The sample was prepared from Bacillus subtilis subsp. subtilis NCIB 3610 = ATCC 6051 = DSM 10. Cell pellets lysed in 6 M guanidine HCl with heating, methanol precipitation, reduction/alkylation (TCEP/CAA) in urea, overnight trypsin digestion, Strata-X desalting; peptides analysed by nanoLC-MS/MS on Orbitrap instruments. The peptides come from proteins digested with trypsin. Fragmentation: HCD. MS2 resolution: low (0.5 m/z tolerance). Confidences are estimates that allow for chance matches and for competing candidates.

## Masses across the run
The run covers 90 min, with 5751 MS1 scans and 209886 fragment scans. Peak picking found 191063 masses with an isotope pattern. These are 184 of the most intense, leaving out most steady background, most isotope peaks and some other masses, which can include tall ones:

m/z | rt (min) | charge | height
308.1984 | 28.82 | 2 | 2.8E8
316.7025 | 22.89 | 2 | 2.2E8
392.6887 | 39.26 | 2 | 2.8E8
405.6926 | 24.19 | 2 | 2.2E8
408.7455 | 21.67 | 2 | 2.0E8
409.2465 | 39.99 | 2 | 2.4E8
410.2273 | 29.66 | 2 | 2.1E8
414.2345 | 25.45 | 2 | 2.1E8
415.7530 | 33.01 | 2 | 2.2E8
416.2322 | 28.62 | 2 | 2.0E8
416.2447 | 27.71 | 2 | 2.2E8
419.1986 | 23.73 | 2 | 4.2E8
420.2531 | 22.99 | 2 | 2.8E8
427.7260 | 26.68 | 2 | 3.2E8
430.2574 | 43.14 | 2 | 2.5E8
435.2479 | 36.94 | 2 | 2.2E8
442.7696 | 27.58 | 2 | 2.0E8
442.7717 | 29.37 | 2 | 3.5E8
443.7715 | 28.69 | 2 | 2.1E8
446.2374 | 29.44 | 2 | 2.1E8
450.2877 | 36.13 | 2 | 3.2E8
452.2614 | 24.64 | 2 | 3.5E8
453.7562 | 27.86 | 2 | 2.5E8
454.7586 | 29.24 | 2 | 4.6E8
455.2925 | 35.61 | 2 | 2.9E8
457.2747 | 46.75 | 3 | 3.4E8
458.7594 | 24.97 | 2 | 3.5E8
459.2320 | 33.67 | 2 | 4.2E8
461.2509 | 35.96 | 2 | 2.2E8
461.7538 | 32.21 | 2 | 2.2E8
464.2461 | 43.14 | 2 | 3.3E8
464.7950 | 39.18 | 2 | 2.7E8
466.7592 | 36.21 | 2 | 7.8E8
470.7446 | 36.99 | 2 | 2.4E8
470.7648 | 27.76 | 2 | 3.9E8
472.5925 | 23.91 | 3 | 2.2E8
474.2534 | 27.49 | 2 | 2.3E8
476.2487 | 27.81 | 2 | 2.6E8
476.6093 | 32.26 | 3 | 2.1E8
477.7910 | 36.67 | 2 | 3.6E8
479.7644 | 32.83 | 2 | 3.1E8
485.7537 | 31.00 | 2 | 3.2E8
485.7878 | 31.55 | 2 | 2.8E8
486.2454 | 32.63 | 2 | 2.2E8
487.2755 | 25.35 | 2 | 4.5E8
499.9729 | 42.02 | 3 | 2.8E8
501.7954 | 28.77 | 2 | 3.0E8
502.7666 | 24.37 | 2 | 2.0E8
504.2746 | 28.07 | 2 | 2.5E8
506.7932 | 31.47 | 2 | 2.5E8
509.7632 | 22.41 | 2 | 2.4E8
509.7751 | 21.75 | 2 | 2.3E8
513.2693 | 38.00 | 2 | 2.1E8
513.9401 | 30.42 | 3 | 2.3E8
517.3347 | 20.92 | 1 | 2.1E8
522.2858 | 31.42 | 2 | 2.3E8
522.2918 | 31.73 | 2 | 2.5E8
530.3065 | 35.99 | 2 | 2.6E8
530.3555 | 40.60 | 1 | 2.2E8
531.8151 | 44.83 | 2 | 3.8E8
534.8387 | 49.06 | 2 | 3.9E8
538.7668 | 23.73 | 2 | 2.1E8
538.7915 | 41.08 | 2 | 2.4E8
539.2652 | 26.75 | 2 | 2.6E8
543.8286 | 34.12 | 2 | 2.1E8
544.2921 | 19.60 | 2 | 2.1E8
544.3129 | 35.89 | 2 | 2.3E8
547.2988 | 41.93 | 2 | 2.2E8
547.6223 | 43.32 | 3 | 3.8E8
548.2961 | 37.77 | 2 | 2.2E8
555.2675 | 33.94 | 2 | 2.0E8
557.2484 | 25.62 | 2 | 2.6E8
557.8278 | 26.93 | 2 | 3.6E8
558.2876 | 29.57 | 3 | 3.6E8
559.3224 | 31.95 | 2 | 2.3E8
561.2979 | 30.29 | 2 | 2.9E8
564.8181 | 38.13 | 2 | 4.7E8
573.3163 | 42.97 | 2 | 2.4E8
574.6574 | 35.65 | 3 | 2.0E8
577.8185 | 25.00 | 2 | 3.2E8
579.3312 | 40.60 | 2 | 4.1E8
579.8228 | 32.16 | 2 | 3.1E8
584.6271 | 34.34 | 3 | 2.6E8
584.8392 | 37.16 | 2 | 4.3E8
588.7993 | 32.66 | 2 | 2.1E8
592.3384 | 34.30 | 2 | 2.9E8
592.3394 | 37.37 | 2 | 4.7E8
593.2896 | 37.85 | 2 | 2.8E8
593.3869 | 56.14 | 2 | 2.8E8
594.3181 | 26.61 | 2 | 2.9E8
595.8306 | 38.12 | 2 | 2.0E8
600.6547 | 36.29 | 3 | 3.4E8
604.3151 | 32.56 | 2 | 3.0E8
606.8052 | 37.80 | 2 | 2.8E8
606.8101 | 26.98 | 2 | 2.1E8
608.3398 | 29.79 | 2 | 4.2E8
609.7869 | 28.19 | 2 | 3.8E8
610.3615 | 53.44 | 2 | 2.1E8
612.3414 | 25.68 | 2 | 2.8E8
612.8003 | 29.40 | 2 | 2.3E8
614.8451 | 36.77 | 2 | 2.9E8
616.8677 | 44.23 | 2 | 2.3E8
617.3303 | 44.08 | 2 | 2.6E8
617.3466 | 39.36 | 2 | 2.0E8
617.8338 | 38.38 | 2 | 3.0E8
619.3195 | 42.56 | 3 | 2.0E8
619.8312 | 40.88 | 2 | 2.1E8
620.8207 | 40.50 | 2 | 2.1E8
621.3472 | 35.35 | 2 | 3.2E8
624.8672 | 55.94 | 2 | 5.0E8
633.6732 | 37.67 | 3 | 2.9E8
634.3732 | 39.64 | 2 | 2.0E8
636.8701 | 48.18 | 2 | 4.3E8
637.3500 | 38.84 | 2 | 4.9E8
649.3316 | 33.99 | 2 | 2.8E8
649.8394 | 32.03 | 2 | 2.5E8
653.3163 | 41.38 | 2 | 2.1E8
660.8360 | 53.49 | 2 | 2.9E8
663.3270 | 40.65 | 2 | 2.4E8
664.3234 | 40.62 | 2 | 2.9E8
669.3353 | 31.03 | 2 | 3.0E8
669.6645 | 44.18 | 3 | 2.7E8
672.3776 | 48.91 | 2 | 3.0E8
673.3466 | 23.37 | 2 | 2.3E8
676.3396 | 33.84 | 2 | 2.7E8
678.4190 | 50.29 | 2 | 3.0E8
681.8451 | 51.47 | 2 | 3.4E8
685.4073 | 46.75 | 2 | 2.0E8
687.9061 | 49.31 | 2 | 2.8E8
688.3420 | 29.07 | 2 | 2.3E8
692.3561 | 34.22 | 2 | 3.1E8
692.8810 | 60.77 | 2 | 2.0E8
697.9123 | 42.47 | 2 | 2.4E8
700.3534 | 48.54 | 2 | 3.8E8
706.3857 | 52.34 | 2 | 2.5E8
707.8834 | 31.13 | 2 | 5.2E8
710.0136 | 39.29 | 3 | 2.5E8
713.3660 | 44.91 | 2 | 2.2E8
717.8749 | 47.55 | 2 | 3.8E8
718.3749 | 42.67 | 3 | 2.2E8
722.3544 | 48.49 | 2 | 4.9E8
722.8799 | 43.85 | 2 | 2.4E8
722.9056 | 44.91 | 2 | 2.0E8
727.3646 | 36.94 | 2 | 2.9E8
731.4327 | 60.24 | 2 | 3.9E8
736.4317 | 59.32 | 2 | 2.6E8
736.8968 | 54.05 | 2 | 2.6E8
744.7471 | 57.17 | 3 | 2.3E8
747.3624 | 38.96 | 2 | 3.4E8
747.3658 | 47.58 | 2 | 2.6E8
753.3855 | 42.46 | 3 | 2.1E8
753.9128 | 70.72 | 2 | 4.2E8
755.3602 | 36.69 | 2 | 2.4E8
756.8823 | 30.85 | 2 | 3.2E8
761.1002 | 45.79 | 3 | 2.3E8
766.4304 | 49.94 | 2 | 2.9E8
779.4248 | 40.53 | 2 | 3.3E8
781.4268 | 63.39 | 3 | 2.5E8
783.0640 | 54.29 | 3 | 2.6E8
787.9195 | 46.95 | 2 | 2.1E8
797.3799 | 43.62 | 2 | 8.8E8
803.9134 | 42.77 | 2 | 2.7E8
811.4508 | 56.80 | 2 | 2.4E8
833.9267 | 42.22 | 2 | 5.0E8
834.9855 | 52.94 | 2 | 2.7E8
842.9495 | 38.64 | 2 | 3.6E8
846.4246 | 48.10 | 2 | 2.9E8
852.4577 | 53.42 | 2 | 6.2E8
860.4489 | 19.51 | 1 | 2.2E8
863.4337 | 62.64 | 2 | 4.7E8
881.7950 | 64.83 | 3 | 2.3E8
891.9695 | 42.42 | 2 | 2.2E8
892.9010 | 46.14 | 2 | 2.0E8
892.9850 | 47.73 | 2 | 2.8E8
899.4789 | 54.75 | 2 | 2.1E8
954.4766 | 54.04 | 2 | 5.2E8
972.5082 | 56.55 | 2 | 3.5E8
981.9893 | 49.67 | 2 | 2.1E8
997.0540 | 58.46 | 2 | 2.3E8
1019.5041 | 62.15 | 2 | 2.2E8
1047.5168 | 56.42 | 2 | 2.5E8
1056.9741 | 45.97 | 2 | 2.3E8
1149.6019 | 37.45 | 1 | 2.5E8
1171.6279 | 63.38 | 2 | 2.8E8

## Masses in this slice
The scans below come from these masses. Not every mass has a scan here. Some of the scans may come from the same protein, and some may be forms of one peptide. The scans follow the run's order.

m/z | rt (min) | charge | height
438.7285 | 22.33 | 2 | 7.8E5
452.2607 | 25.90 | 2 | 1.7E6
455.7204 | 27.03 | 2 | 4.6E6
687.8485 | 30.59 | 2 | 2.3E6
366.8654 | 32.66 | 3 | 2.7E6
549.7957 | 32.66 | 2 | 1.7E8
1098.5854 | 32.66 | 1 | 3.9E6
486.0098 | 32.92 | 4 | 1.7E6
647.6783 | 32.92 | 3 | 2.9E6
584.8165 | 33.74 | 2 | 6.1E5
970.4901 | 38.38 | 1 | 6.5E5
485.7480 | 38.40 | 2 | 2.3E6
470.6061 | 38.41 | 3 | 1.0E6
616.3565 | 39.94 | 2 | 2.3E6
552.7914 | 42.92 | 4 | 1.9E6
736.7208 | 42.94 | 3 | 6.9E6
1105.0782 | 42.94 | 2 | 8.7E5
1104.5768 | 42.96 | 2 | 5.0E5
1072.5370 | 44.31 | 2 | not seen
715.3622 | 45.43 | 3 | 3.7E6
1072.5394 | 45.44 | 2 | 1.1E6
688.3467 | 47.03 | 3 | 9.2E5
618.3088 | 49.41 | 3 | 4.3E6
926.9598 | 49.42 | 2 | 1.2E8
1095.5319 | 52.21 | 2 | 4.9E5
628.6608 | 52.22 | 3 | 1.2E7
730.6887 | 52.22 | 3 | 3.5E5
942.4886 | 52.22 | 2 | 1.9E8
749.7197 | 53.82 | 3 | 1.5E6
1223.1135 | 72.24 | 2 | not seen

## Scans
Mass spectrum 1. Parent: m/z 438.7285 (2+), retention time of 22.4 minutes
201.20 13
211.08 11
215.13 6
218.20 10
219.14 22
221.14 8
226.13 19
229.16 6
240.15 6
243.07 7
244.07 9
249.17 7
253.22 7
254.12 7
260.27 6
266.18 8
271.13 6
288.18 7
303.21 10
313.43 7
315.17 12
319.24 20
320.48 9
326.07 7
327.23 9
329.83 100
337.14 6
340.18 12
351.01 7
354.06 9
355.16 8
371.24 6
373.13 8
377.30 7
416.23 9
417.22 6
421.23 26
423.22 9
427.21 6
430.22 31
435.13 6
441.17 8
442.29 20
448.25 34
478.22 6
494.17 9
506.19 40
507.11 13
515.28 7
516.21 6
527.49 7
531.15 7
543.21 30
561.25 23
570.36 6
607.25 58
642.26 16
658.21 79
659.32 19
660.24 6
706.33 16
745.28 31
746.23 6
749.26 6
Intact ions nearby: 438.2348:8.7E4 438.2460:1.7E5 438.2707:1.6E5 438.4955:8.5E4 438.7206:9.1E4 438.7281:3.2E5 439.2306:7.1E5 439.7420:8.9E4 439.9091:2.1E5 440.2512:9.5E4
Sequence: MSPIETAK (almost certain, 99%)
Protein: Toxin YxiD (yxiD, P42296)
Matched peaks:
201.20,y2-NH3+ or b2-H2O+
218.20,y2+
219.14,b2+
288.18,a3+
319.24,y3+
329.83,y6++
448.25,y4+
561.25,y5+
658.21,y6+
745.28,y7+
746.23,y7+ M+1

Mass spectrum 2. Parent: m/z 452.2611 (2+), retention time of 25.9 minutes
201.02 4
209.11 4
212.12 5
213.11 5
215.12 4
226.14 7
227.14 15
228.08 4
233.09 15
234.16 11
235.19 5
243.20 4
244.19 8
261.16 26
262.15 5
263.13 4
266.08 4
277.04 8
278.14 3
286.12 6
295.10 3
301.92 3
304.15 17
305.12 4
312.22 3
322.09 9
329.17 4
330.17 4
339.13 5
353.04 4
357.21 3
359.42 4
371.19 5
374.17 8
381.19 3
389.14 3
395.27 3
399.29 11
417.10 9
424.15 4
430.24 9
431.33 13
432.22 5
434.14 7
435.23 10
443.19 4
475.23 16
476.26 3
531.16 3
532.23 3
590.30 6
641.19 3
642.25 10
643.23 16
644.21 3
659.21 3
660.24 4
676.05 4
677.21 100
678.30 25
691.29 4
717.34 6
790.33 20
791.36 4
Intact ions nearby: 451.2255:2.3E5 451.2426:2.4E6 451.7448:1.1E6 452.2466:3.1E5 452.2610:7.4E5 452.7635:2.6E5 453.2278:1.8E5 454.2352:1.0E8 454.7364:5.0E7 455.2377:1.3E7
Sequence: LISDTLNK (almost certain, 99%)
Protein: Toxin YxiD (yxiD, P42296)
Matched peaks:
209.11,b2-H2O+
227.14,b2+
261.16,y2+
286.12,a3+
374.17,y3+
475.23,y4+
476.26,y4+ M+1
590.30,y5+
643.23,b6+
644.21,b6+ M+1
660.24,y6-NH3+
677.21,y6+
678.30,y6+ M+1
790.33,y7+
791.36,y7+ M+1

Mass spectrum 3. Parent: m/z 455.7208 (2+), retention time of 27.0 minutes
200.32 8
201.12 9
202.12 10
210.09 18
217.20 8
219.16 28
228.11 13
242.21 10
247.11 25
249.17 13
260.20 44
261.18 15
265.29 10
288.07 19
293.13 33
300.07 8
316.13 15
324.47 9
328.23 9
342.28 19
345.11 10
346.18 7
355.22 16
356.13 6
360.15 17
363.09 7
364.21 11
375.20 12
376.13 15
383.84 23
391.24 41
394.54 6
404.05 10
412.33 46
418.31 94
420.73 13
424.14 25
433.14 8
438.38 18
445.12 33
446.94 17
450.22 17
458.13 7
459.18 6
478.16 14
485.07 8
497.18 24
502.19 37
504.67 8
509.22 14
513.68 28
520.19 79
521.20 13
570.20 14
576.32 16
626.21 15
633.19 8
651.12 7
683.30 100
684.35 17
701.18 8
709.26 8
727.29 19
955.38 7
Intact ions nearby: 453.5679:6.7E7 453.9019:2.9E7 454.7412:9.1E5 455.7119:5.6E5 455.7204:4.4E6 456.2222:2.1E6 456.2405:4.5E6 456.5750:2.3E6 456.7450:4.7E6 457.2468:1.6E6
Sequence: GST[-18.0106]YEMLK (more likely than not, 80%); GS[-18.0106]TYEMLK (less likely, 10%)
These differ only in where the modification sits.
Protein: Oligopeptide-binding protein AppA (appA, P42061)
Matched peaks for the leading candidate:
210.09,b3-H2O+
228.11,b3+
242.21,y2-H2O+
260.20,y2+
342.28,y5++
363.09,a4+
383.84,y6++
391.24,y3+
418.31,y7-H2O++
446.94,precursor-H2O++
502.19,b5-H2O+
520.19,y4+ or b5+
633.19,b6-H2O+
651.12,b6+
683.30,y5+
684.35,y5+ M+1

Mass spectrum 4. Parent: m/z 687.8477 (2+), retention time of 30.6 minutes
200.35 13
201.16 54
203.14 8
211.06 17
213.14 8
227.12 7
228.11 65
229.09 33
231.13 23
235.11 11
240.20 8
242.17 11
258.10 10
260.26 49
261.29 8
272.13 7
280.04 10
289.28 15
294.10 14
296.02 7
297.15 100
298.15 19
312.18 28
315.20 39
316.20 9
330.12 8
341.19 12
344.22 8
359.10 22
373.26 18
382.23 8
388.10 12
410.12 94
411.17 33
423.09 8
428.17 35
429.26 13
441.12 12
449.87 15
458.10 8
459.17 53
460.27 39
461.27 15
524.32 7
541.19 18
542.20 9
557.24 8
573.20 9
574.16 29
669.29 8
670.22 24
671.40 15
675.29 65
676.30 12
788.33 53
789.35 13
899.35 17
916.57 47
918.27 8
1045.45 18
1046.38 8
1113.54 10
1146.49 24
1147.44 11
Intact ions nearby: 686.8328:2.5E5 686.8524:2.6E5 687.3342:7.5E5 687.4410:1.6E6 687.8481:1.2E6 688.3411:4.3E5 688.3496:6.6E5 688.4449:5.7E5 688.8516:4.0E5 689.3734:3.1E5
Sequence: EVTEQLTDAVNR (almost certain, 99%)
Protein: Toxin YxiD (yxiD, P42296)
Matched peaks:
201.16,a2+
211.06,b2-H2O+
272.13,y2-NH3+
312.18,b3-H2O+
330.12,b3+
388.10,y3+
441.12,b4-H2O+
459.17,y4+ or b4+
557.24,y5-NH3+
574.16,y5+
675.29,y6+
676.30,y6+ M+1
788.33,y7+
789.35,y7+ M+1
899.35,b8-NH3+
916.57,y8+
1045.45,y9+
1046.38,y9+ M+1
1146.49,y10+
1147.44,y10+ M+1

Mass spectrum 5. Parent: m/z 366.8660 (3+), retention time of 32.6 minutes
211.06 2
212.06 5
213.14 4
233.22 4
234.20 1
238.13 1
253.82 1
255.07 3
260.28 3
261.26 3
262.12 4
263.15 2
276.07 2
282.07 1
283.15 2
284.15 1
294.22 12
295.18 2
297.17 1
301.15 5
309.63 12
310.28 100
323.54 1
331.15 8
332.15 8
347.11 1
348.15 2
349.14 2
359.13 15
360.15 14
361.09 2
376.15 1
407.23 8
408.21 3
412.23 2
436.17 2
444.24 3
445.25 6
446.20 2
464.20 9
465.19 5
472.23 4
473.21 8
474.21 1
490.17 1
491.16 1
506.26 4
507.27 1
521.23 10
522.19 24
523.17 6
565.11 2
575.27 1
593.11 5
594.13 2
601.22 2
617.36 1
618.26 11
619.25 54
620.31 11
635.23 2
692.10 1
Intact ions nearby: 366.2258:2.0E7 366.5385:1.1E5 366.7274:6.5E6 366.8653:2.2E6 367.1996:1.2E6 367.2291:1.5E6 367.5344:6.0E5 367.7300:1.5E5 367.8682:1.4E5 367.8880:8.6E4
Sequence: KGDYEVLFK (highly likely, 90%)
Protein: Oligopeptide-binding protein AppA (appA, P42061)
Matched peaks:
283.15,b3-H2O+
294.22,y2+
301.15,b3+
309.63,y5-NH3++ or y5-H2O++
407.23,y3+
408.21,y3+ M+1
464.20,b4+
506.26,y4+
507.27,y4+ M+1
593.11,b5+
594.13,b5+ M+1

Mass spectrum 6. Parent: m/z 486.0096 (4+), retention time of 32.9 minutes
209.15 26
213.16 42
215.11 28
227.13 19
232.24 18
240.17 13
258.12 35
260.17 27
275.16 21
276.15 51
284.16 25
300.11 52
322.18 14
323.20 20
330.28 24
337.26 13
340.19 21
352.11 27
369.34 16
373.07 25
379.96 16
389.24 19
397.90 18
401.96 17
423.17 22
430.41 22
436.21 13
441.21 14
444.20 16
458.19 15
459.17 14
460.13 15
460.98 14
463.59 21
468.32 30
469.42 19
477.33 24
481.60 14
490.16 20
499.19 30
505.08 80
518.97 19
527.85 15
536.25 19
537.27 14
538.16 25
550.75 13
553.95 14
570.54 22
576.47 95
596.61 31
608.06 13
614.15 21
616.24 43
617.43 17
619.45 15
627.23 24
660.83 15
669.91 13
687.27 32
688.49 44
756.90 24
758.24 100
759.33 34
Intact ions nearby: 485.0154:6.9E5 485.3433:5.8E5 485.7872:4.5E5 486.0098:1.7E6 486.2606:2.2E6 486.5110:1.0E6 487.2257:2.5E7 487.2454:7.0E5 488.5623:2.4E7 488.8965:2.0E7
Sequence: TLDVHALHEGIQHTIEK (almost certain, 99%)
Protein: Toxin YxiD (yxiD, P42296)
Matched peaks:
215.11,b2+
276.15,y2+
330.28,b3+
389.24,y3+
444.20,b8++
463.59,y8++
490.16,y4+
505.08,y13+++
527.85,y9++
576.47,y15+++
596.61,y10++
627.23,y5+
688.49,y12++
756.90,y13++

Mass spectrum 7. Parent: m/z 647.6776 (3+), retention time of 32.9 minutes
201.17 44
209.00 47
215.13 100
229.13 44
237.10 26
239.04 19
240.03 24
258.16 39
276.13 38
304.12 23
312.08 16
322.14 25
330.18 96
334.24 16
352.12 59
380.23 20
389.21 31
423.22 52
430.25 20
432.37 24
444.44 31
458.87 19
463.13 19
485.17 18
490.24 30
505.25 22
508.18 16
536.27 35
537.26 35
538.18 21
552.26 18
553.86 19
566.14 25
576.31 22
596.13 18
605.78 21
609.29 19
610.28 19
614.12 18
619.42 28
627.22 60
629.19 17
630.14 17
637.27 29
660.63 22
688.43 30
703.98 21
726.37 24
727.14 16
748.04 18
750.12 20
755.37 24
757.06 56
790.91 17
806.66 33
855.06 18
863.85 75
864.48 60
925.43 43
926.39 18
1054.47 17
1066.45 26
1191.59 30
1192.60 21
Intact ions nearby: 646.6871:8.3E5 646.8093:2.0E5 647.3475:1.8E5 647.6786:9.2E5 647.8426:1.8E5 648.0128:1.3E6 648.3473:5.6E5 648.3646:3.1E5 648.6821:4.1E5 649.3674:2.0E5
Same neutral mass as scan 6, at another charge and at about the same time. Recurring here: scan 6's y3+, y4+, y5+, y8++, y12++, y13++, y13+++ and y15+++.
Sequence: TLDVHALHEGIQHTIEK (almost certain, 99%)
Protein: Toxin YxiD (yxiD, P42296)
Matched peaks:
215.13,b2+
258.16,y2-H2O+
276.13,y2+
312.08,b3-H2O+
330.18,b3+
352.12,y9+++
389.21,y3+
444.44,b8++
463.13,y8++
490.24,y4+
505.25,y13+++
537.26,b10++
566.14,b5+
576.31,y15+++
609.29,y5-H2O+ or a6+
610.28,y5-NH3+
614.12,y16+++
627.22,y5+
637.27,b6+
688.43,y12++
726.37,b13++
748.04,y13-H2O++
755.37,y6+
757.06,y13++
806.66,y14++
855.06,y15-H2O++
863.85,y15++
925.43,y8+
926.39,y8+ M+1
1054.47,y9+
1191.59,y10+
1192.60,y10+ M+1

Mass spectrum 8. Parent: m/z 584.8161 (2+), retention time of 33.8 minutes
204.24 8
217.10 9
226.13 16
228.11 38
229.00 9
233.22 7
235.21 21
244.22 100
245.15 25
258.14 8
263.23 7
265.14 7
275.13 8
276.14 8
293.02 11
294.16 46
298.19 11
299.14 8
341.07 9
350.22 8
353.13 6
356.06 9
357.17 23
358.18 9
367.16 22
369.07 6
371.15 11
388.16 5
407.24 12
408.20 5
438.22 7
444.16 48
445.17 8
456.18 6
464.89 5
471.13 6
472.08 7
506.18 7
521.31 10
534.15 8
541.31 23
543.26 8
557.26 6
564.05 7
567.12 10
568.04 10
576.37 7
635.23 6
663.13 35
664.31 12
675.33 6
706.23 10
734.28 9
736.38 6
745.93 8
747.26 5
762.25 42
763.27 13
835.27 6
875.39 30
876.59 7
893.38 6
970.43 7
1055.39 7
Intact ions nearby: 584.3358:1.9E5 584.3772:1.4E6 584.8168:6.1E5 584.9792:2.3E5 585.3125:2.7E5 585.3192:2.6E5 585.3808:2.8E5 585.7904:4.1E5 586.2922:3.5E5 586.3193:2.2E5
Against scan 5, the neutral mass is about 70.04 Da heavier. Recurring here: that scan's y2+ and y3+. Shifted by that mass: scan 5's b3+ to 371.15, b4+ to 534.15, b5+ to 663.13.
Sequence: K[+70.0419]GDYEVLFK (highly likely, 90%)
Protein: Oligopeptide-binding protein AppA (appA, P42061)
Matched peaks:
228.11,a2+
276.14,y2-H2O+
294.16,y2+
353.13,b3-H2O+
371.15,b3+
407.24,y3+
534.15,b4+
663.13,b5+
664.31,b5+ M+1
734.28,a6+
762.25,b6+
763.27,b6+ M+1
875.39,b7+
876.59,b7+ M+1
970.43,y8+

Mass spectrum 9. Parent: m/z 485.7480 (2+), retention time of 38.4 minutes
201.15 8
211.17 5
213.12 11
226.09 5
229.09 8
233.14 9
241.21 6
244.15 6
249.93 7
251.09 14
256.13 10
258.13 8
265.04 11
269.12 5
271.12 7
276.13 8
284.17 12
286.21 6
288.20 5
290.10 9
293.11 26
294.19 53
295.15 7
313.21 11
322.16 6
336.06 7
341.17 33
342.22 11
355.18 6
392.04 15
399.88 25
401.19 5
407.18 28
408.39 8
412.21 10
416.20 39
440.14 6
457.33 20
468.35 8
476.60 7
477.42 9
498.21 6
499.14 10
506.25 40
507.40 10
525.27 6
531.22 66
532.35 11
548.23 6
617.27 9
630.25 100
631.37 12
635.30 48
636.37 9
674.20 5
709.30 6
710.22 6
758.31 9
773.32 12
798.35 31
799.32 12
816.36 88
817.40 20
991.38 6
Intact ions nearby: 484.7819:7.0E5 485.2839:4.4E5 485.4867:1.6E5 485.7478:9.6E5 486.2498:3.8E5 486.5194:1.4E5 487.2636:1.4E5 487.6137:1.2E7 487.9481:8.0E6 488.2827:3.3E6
Relative to scan 5, this peptide measures about 128.09 Da lighter. Recurring here: scan 5's y2+, y3+ and y4+. Moved by the same mass: that scan's b4+ to 336.06 (b3+ here).
Sequence: GDYEVLFK (highly likely, 95%)
Protein: Oligopeptide-binding protein AppA (appA, P42061)
Matched peaks:
276.13,y2-H2O+
294.19,y2+
336.06,b3+
399.88,y6++
407.18,y3+
457.33,y7++
506.25,y4+
507.40,y4+ M+1
617.27,y5-H2O+
635.30,y5+
636.37,y5+ M+1
798.35,y6+
799.32,y6+ M+1

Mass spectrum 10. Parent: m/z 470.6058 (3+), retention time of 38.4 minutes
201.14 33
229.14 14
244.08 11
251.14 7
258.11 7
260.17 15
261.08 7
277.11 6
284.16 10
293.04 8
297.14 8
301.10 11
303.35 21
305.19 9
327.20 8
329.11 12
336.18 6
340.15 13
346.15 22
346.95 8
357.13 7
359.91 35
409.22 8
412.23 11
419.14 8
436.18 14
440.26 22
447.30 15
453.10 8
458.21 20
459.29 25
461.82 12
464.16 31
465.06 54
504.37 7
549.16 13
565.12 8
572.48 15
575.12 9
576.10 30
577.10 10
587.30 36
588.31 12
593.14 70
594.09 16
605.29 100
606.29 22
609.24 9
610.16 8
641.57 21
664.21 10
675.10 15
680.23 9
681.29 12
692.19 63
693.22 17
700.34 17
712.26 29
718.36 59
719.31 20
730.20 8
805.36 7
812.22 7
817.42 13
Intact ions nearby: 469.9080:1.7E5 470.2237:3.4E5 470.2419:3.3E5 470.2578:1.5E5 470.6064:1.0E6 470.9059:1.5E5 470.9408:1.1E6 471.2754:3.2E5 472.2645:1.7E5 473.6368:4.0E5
Compared with scan 5, this peptide measures about 311.22 Da heavier. Recurring here: scan 5's b3+, b4+ and b5+. Shifted by that mass: that scan's y2+ to 605.29 (y4+ here), y3+ to 718.36 (y5+ here), y4+ to 817.42 (y6+ here).
Sequence: KGDYEVLFK[+70.0419]LK (highly likely, 90%)
Protein: Oligopeptide-binding protein AppA (appA, P42061)
Matched peaks:
260.17,y2+
297.14,b5++
301.10,b3+
303.35,y4++
359.91,y5++
409.22,y6++
440.26,y3-H2O+
458.21,y3+
464.16,b4+
575.12,b5-H2O+
576.10,b9++
587.30,y4-H2O+
593.14,b5+
594.09,b5+ M+1
605.29,y4+
606.29,y4+ M+1
641.57,y10++
692.19,b6+
693.22,b6+ M+1
718.36,y5+
719.31,y5+ M+1
805.36,b7+
817.42,y6+

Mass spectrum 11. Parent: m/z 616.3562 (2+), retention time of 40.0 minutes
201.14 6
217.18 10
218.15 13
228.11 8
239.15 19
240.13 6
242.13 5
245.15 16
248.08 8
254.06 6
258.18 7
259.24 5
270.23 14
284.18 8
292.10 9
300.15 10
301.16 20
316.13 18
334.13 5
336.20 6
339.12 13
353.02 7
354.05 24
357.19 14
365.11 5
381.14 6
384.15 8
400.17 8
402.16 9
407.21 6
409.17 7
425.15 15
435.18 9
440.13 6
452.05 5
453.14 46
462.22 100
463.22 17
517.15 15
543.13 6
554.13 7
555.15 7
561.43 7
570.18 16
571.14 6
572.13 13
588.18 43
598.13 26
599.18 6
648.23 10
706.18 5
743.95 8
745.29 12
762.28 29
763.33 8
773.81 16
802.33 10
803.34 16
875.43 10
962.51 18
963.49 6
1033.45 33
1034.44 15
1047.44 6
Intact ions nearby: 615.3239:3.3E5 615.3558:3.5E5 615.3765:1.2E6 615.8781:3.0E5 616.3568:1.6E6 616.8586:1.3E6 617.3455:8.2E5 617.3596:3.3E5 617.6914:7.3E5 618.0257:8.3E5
Sequence: VVASINSVPFAK (almost certain, 99%)
Protein: Toxin YxiD (yxiD, P42296)
Matched peaks:
201.14,y2-NH3+
218.15,y2+
242.13,a3+
270.23,b3+
339.12,b4-H2O+
357.19,b4+
365.11,y3+
462.22,y4+
463.22,y4+ M+1
561.43,y5+
648.23,y6+
762.28,y7+
763.33,y7+ M+1
875.43,y8+
962.51,y9+
963.49,y9+ M+1
1033.45,y10+
1034.44,y10+ M+1

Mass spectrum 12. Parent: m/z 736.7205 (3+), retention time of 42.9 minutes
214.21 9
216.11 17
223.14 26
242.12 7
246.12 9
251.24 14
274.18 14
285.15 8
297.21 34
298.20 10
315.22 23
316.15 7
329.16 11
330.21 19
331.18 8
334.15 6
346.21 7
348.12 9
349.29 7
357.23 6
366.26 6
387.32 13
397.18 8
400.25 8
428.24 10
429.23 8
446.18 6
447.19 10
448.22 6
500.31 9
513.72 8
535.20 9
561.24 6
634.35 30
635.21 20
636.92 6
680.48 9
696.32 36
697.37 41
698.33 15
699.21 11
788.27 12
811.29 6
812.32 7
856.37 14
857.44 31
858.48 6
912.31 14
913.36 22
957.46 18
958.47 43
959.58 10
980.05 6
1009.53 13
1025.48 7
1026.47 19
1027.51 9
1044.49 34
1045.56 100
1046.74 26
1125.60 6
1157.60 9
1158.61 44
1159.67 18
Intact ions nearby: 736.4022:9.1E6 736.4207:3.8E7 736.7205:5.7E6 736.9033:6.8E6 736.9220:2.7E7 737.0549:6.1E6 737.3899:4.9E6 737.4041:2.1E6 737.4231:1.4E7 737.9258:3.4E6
Sequence: HILGNVPIADLEENEFNRK (highly likely, 90%)
Protein: Oligopeptide-binding protein AppA (appA, P42061)
Matched peaks:
223.14,a2+
251.24,b2+
285.15,y2-H2O+
346.21,b3-H2O+
366.26,b7++
400.25,y3-NH3+
535.20,b5+
634.35,b6+
636.92,b12++
788.27,y13++
1125.60,b11-H2O+

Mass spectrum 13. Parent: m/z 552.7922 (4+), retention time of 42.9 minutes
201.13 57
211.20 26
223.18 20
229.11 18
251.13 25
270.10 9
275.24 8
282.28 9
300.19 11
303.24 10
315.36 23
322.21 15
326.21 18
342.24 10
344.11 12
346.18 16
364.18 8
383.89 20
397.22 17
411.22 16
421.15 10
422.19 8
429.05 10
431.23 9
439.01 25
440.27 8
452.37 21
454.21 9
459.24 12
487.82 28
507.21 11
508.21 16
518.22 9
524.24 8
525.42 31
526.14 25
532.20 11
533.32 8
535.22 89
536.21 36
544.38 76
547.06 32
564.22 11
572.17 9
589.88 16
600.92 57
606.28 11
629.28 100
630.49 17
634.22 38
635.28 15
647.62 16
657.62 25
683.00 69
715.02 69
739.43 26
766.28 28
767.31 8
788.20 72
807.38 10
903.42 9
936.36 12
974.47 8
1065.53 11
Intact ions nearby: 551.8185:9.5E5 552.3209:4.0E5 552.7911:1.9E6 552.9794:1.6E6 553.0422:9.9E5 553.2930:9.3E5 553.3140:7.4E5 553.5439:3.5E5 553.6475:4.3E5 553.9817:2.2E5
Same neutral mass as scan 12, at another charge and at about the same time. Recurring here: that scan's b2+, b5+, b6+ and y13++.
Sequence: HILGNVPIADLEENEFNRK (almost certain, 99%)
Protein: Oligopeptide-binding protein AppA (appA, P42061)
Matched peaks:
211.20,b4++
223.18,a2+
251.13,b2+
303.24,y2+
346.18,b3-H2O+
364.18,b3+
421.15,b4+
518.22,b5-NH3+
535.22,b5+
536.21,b5+ M+1
564.22,y4+
572.17,b11++
589.88,y9++
634.22,b6+
635.28,b6+ M+1
683.00,y11++
739.43,y12++
788.20,y13++
807.38,y6+
936.36,y7+
1065.53,y8+

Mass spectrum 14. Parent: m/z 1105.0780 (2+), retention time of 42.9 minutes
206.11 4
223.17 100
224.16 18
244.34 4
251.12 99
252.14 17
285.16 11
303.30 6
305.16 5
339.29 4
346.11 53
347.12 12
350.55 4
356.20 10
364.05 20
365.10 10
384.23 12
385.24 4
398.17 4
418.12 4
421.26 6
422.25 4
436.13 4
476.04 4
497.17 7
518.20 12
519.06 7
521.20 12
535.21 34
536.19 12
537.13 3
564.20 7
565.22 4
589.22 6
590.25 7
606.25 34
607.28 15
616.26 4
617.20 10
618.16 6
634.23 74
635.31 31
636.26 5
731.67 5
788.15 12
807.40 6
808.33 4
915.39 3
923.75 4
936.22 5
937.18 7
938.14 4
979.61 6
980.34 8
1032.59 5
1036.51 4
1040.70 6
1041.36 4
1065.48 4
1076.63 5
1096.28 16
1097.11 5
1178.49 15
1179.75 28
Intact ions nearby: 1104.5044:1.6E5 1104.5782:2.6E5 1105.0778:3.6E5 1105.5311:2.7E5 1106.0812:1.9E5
Sequence: HILGNVPIADLEENEFNRK with an M+1 precursor (highly likely, 95%)
Protein: Oligopeptide-binding protein AppA (appA, P42061)
Matched peaks:
223.17,a2+
251.12,b2+
285.16,y2-H2O+
346.11,b3-H2O+
364.05,b3+
421.26,b4+
518.20,b5-NH3+
535.21,b5+
536.19,b5+ M+1
564.20,y4+
565.22,y4+ M+1
606.25,a6+
616.26,b6-H2O+
617.20,b6-NH3+
634.23,b6+
635.31,b6+ M+1
788.15,y13++
807.40,y6+
915.39,b9+
979.61,y17++
1065.48,y8+
1096.28,precursor-NH3++
1178.49,y9+

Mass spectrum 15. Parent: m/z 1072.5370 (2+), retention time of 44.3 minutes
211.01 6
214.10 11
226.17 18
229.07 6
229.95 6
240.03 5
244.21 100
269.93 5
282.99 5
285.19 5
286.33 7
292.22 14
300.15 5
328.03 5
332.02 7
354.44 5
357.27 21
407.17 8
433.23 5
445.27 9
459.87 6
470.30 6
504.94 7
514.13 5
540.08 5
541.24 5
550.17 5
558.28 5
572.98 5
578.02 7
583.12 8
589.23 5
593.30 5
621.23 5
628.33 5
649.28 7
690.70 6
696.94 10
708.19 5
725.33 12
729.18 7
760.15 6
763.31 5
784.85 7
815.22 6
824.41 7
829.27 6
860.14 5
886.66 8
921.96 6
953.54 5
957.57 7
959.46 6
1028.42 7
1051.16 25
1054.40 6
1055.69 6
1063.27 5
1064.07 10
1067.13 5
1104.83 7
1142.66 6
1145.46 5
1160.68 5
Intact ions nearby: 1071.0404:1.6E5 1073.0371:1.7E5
Sequence: YKDGNFYNNALDSTAILPK (almost certain, 99%)
Protein: Oligopeptide-binding protein AppA (appA, P42061)
Matched peaks:
226.17,y2-H2O+
244.21,y2+
292.22,b2+
357.27,y3+
407.17,b3+
470.30,y4+
725.33,b6+
957.57,y9+
1142.66,y11+

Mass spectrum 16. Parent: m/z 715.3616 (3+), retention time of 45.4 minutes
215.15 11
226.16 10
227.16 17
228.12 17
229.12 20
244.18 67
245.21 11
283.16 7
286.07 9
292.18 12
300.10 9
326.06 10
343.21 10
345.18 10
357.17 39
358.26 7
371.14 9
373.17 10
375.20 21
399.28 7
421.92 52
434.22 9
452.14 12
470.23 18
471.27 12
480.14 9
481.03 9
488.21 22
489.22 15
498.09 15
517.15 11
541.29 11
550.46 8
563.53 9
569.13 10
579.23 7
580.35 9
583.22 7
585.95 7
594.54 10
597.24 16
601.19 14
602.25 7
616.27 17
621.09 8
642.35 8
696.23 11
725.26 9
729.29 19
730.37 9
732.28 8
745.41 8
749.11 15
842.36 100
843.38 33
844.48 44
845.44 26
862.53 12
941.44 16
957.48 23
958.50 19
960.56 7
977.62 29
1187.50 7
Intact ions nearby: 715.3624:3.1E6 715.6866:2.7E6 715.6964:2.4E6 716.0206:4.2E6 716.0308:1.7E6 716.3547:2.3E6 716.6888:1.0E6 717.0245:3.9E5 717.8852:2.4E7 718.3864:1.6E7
Same neutral mass as scan 15, at another charge. Shared peaks include that scan's b2+, b6+, y2+, y3+, y4+ and y9+.
Sequence: YKDGNFYNNALDSTAILPK (almost certain, 99%)
Protein: Oligopeptide-binding protein AppA (appA, P42061)
Matched peaks:
226.16,y2-H2O+
244.18,y2+
292.18,b2+
357.17,y3+
358.26,y3+ M+1
470.23,y4+
541.29,y5+
594.54,b10++
642.35,y6+
725.26,b6+
729.29,y7+
730.37,y7+ M+1
844.48,y8+
845.44,y8+ M+1
957.48,y9+
1187.50,b10+

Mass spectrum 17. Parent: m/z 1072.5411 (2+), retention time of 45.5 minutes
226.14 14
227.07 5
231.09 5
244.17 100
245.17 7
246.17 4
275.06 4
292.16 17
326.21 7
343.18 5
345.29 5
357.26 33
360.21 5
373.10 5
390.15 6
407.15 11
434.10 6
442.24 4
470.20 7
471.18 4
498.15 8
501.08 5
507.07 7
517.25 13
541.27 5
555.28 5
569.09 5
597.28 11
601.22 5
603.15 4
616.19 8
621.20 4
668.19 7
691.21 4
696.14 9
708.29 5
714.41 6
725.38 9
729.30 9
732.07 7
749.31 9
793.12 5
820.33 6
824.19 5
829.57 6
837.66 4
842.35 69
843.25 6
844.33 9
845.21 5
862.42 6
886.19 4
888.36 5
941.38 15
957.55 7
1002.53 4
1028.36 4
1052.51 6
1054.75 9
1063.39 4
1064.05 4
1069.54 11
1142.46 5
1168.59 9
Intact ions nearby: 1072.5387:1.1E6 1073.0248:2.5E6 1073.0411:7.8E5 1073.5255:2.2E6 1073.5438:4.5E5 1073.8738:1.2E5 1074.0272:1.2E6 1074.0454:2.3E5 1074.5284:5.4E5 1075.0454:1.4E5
Same neutral mass as scan 16, in a different charge state and at about the same time. The peaks in common include that scan's b2+, b6+, y2+, y3+, y5+, y7+, y8+ and y9+.
Sequence: YKDGNFYNNALDSTAILPK (almost certain, 99%)
Protein: Oligopeptide-binding protein AppA (appA, P42061)
Matched peaks:
226.14,y2-H2O+
244.17,y2+
275.06,b2-NH3+
292.16,b2+
357.26,y3+
390.15,b3-NH3+
407.15,b3+
541.27,y5+
708.29,b6-NH3+
725.38,b6+
729.30,y7+
844.33,y8+
845.21,y8+ M+1
888.36,b7+
957.55,y9+
1002.53,b8+

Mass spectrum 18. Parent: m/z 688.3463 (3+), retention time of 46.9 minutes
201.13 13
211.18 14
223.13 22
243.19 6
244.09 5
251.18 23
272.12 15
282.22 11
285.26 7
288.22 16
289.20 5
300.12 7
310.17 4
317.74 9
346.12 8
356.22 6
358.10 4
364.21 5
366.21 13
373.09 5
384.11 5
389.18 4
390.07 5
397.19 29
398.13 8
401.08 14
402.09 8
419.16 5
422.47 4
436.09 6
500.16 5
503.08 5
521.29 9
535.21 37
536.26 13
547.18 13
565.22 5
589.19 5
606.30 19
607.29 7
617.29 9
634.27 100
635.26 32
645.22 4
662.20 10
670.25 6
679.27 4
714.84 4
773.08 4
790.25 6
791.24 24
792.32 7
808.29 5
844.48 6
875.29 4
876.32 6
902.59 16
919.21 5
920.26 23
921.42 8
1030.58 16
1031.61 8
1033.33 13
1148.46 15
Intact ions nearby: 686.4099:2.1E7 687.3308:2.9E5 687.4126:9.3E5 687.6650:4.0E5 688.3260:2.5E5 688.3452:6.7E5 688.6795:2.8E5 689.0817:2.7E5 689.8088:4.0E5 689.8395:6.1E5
Sequence: unassigned

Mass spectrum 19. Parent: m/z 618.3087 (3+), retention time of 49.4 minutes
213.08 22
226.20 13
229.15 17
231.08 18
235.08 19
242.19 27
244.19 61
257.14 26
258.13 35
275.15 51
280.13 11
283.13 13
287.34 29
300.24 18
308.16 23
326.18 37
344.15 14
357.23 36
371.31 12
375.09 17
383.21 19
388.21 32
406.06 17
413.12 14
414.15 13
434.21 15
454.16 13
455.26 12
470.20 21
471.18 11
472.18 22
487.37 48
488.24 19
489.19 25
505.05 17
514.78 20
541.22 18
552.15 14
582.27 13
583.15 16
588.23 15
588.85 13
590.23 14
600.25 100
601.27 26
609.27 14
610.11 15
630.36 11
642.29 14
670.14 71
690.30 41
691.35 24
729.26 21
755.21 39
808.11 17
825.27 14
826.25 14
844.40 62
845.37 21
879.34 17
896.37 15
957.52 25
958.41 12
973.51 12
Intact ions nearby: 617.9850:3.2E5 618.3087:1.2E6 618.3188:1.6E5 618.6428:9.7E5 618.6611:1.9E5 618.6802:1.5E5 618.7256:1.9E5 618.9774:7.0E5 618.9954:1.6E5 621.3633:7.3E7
Compared with scan 15, this peptide measures about 291.16 Da lighter. Shared peaks include that scan's y2+, y3+, y4+ and y9+. Moved by the same mass: that scan's b6+ to 434.21 (b4+ here).
Sequence: DGNFYNNALDSTAILPK (almost certain, 99%)
Protein: Oligopeptide-binding protein AppA (appA, P42061)
Matched peaks:
244.19,y2+
357.23,y3+
434.21,b4+
470.20,y4+
514.78,y10++
541.22,y5+
642.29,y6+
729.26,y7+
825.27,b7+
844.40,y8+
845.37,y8+ M+1
896.37,b8+
957.52,y9+
958.41,y9+ M+1

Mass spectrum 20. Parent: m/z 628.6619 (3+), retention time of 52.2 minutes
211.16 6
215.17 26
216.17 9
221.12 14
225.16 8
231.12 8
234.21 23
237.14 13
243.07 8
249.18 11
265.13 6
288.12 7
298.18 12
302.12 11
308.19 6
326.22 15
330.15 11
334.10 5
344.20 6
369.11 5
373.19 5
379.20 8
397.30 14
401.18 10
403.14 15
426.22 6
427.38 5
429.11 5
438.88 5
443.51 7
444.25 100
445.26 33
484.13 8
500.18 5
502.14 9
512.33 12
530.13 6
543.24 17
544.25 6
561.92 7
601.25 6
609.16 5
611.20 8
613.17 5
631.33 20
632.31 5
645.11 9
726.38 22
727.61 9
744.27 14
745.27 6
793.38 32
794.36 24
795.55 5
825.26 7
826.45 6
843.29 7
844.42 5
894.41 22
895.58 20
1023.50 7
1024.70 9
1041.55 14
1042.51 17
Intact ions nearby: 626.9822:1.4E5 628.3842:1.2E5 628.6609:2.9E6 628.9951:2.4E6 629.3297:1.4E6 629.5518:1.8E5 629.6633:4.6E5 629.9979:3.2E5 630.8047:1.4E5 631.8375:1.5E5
Sequence: ELTADDVVFTYSVPLSK (almost certain, 99%)
Protein: Oligopeptide-binding protein AppA (appA, P42061)
Matched peaks:
215.17,a2+
225.16,b2-H2O+
234.21,y2+
243.07,b2+
326.22,b3-H2O+
330.15,y3-NH3+
344.20,b3+
426.22,y4-H2O+
444.25,y4+
445.26,y4+ M+1
512.33,y9-H2O++ or b5-H2O+
530.13,b5+
543.24,y5+
544.25,y5+ M+1
645.11,b6+
726.38,y13-H2O++ or b7-H2O+
744.27,b7+
745.27,b7+ M+1
793.38,y7+
843.29,b8+
844.42,b8+ M+1
894.41,y8+
1023.50,y9-H2O+
1041.55,y9+

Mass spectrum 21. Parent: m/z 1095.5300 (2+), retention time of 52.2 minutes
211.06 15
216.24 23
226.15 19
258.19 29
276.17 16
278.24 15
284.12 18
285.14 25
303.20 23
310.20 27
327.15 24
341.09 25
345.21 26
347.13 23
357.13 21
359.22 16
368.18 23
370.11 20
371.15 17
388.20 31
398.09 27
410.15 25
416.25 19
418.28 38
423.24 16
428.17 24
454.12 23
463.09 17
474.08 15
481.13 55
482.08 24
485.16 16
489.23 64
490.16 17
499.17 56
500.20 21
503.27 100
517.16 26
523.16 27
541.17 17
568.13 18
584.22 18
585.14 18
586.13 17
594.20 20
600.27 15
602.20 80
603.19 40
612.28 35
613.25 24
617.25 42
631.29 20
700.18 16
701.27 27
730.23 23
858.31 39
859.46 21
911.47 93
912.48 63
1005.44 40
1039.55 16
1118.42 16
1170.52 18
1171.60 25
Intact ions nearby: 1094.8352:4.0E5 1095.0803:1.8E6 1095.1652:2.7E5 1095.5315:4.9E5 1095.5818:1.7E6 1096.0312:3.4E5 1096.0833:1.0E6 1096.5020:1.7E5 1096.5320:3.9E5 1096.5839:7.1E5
Sequence: SQEEENINQIFGAINPQMK (almost certain, 99%)
Protein: Toxin YxiD (yxiD, P42296)
Matched peaks:
278.24,y2+
327.15,b3-H2O+
345.21,b3+
388.20,y3-H2O+
474.08,b4+
485.16,y4-H2O+
503.27,y4+
600.27,y5-NH3+
617.25,y5+
700.18,b6-NH3+
730.23,y6+
858.31,y8+
859.46,y8+ M+1
1005.44,y9+
1118.42,y10+

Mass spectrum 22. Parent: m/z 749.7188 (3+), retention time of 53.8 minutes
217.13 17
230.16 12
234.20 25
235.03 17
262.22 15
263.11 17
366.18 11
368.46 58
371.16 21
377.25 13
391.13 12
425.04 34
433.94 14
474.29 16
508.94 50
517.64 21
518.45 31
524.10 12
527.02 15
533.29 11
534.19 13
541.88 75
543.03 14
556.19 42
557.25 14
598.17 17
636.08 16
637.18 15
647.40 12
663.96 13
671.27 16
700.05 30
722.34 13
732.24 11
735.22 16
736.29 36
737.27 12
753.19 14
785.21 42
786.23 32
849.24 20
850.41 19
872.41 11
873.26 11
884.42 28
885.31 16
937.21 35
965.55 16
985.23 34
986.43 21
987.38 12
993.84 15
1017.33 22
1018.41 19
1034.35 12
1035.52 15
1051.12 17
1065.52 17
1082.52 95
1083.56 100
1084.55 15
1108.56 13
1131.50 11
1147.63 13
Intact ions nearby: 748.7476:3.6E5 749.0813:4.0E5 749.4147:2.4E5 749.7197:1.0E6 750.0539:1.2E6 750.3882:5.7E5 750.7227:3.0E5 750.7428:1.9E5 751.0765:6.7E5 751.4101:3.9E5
Sequence: QTSAIDHIVSLPTVNDSFFR (almost certain, 99%)
Protein: Toxin YxiD (yxiD, P42296)
Matched peaks:
230.16,b2+
371.16,b4-NH3+
377.25,b7++
433.94,b8++
527.02,b10++
541.88,y9++
556.19,y4+
557.25,y4+ M+1
598.17,b6-H2O+ or y10++
671.27,y5+
732.24,b14++
735.22,b7-H2O+
736.29,b7-NH3+
737.27,b7-NH3+ M+1
753.19,b7+
785.21,y6+
849.24,b8-NH3+
884.42,y7+
885.31,y7+ M+1
965.55,b9+
985.23,y8+
986.43,y8+ M+1
1082.52,y9+

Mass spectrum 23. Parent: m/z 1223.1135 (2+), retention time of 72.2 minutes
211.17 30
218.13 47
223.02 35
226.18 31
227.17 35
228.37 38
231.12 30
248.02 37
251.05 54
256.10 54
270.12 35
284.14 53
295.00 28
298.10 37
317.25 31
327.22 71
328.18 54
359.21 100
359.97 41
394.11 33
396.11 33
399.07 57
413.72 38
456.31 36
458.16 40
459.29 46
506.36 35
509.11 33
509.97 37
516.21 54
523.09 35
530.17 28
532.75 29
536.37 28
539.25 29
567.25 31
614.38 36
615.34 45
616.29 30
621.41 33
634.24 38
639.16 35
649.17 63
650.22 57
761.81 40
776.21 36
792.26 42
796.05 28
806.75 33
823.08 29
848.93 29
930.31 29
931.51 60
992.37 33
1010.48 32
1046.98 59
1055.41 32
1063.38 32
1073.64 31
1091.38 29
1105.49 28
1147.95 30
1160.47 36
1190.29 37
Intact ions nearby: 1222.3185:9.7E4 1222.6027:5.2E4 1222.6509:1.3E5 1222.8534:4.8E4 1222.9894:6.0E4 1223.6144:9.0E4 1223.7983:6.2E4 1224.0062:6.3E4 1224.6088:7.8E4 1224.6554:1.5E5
Sequence: not identified

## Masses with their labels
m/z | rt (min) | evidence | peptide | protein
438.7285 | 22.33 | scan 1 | MSPIETAK | yxiD
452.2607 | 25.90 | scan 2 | LISDTLNK | yxiD
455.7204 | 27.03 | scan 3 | GST[-18.0106]YEMLK (site uncertain) | appA
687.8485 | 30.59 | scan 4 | EVTEQLTDAVNR | yxiD
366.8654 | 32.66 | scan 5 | KGDYEVLFK | appA
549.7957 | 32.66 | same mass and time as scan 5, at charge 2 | KGDYEVLFK | appA
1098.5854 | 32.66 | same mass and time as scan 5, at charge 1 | KGDYEVLFK | appA
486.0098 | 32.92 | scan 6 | TLDVHALHEGIQHTIEK | yxiD
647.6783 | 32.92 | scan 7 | TLDVHALHEGIQHTIEK | yxiD
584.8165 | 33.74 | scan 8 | K[+70.0419]GDYEVLFK | appA
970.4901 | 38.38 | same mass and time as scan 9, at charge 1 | GDYEVLFK | appA
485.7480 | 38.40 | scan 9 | GDYEVLFK | appA
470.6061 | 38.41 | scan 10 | KGDYEVLFK[+70.0419]LK | appA
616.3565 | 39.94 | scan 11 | VVASINSVPFAK | yxiD
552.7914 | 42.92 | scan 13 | HILGNVPIADLEENEFNRK | appA
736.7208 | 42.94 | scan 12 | HILGNVPIADLEENEFNRK | appA
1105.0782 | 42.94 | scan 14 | HILGNVPIADLEENEFNRK with an M+1 precursor | appA
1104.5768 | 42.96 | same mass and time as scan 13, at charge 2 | HILGNVPIADLEENEFNRK | appA
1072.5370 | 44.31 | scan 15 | YKDGNFYNNALDSTAILPK | appA
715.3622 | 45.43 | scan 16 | YKDGNFYNNALDSTAILPK | appA
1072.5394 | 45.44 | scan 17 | YKDGNFYNNALDSTAILPK | appA
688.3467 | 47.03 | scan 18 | unassigned | -
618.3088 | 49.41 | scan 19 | DGNFYNNALDSTAILPK | appA
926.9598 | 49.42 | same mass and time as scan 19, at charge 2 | DGNFYNNALDSTAILPK | appA
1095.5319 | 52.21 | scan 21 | SQEEENINQIFGAINPQMK | yxiD
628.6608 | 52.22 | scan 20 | ELTADDVVFTYSVPLSK | appA
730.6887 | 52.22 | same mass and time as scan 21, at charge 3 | SQEEENINQIFGAINPQMK | yxiD
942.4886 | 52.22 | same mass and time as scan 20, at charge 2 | ELTADDVVFTYSVPLSK | appA
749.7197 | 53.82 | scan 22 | QTSAIDHIVSLPTVNDSFFR | yxiD
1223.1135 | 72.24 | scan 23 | unassigned | -

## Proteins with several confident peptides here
- Scans 1, 2, 4, 6, 7, 11, 21 and 22: 7 peptides of Toxin YxiD (yxiD, P42296). These scans cover residues 3-19, 114-145, 154-161, 212-230, 368-379 and 466-473 of its 569 residues.
- Scans 3, 5, 8, 9, 10, 12, 13, 14, 15, 16, 17, 19 and 20: 8 peptides of Oligopeptide-binding protein AppA (appA, P42061). These scans cover residues 120-136, 143-150 and 155-203 of its 543 residues.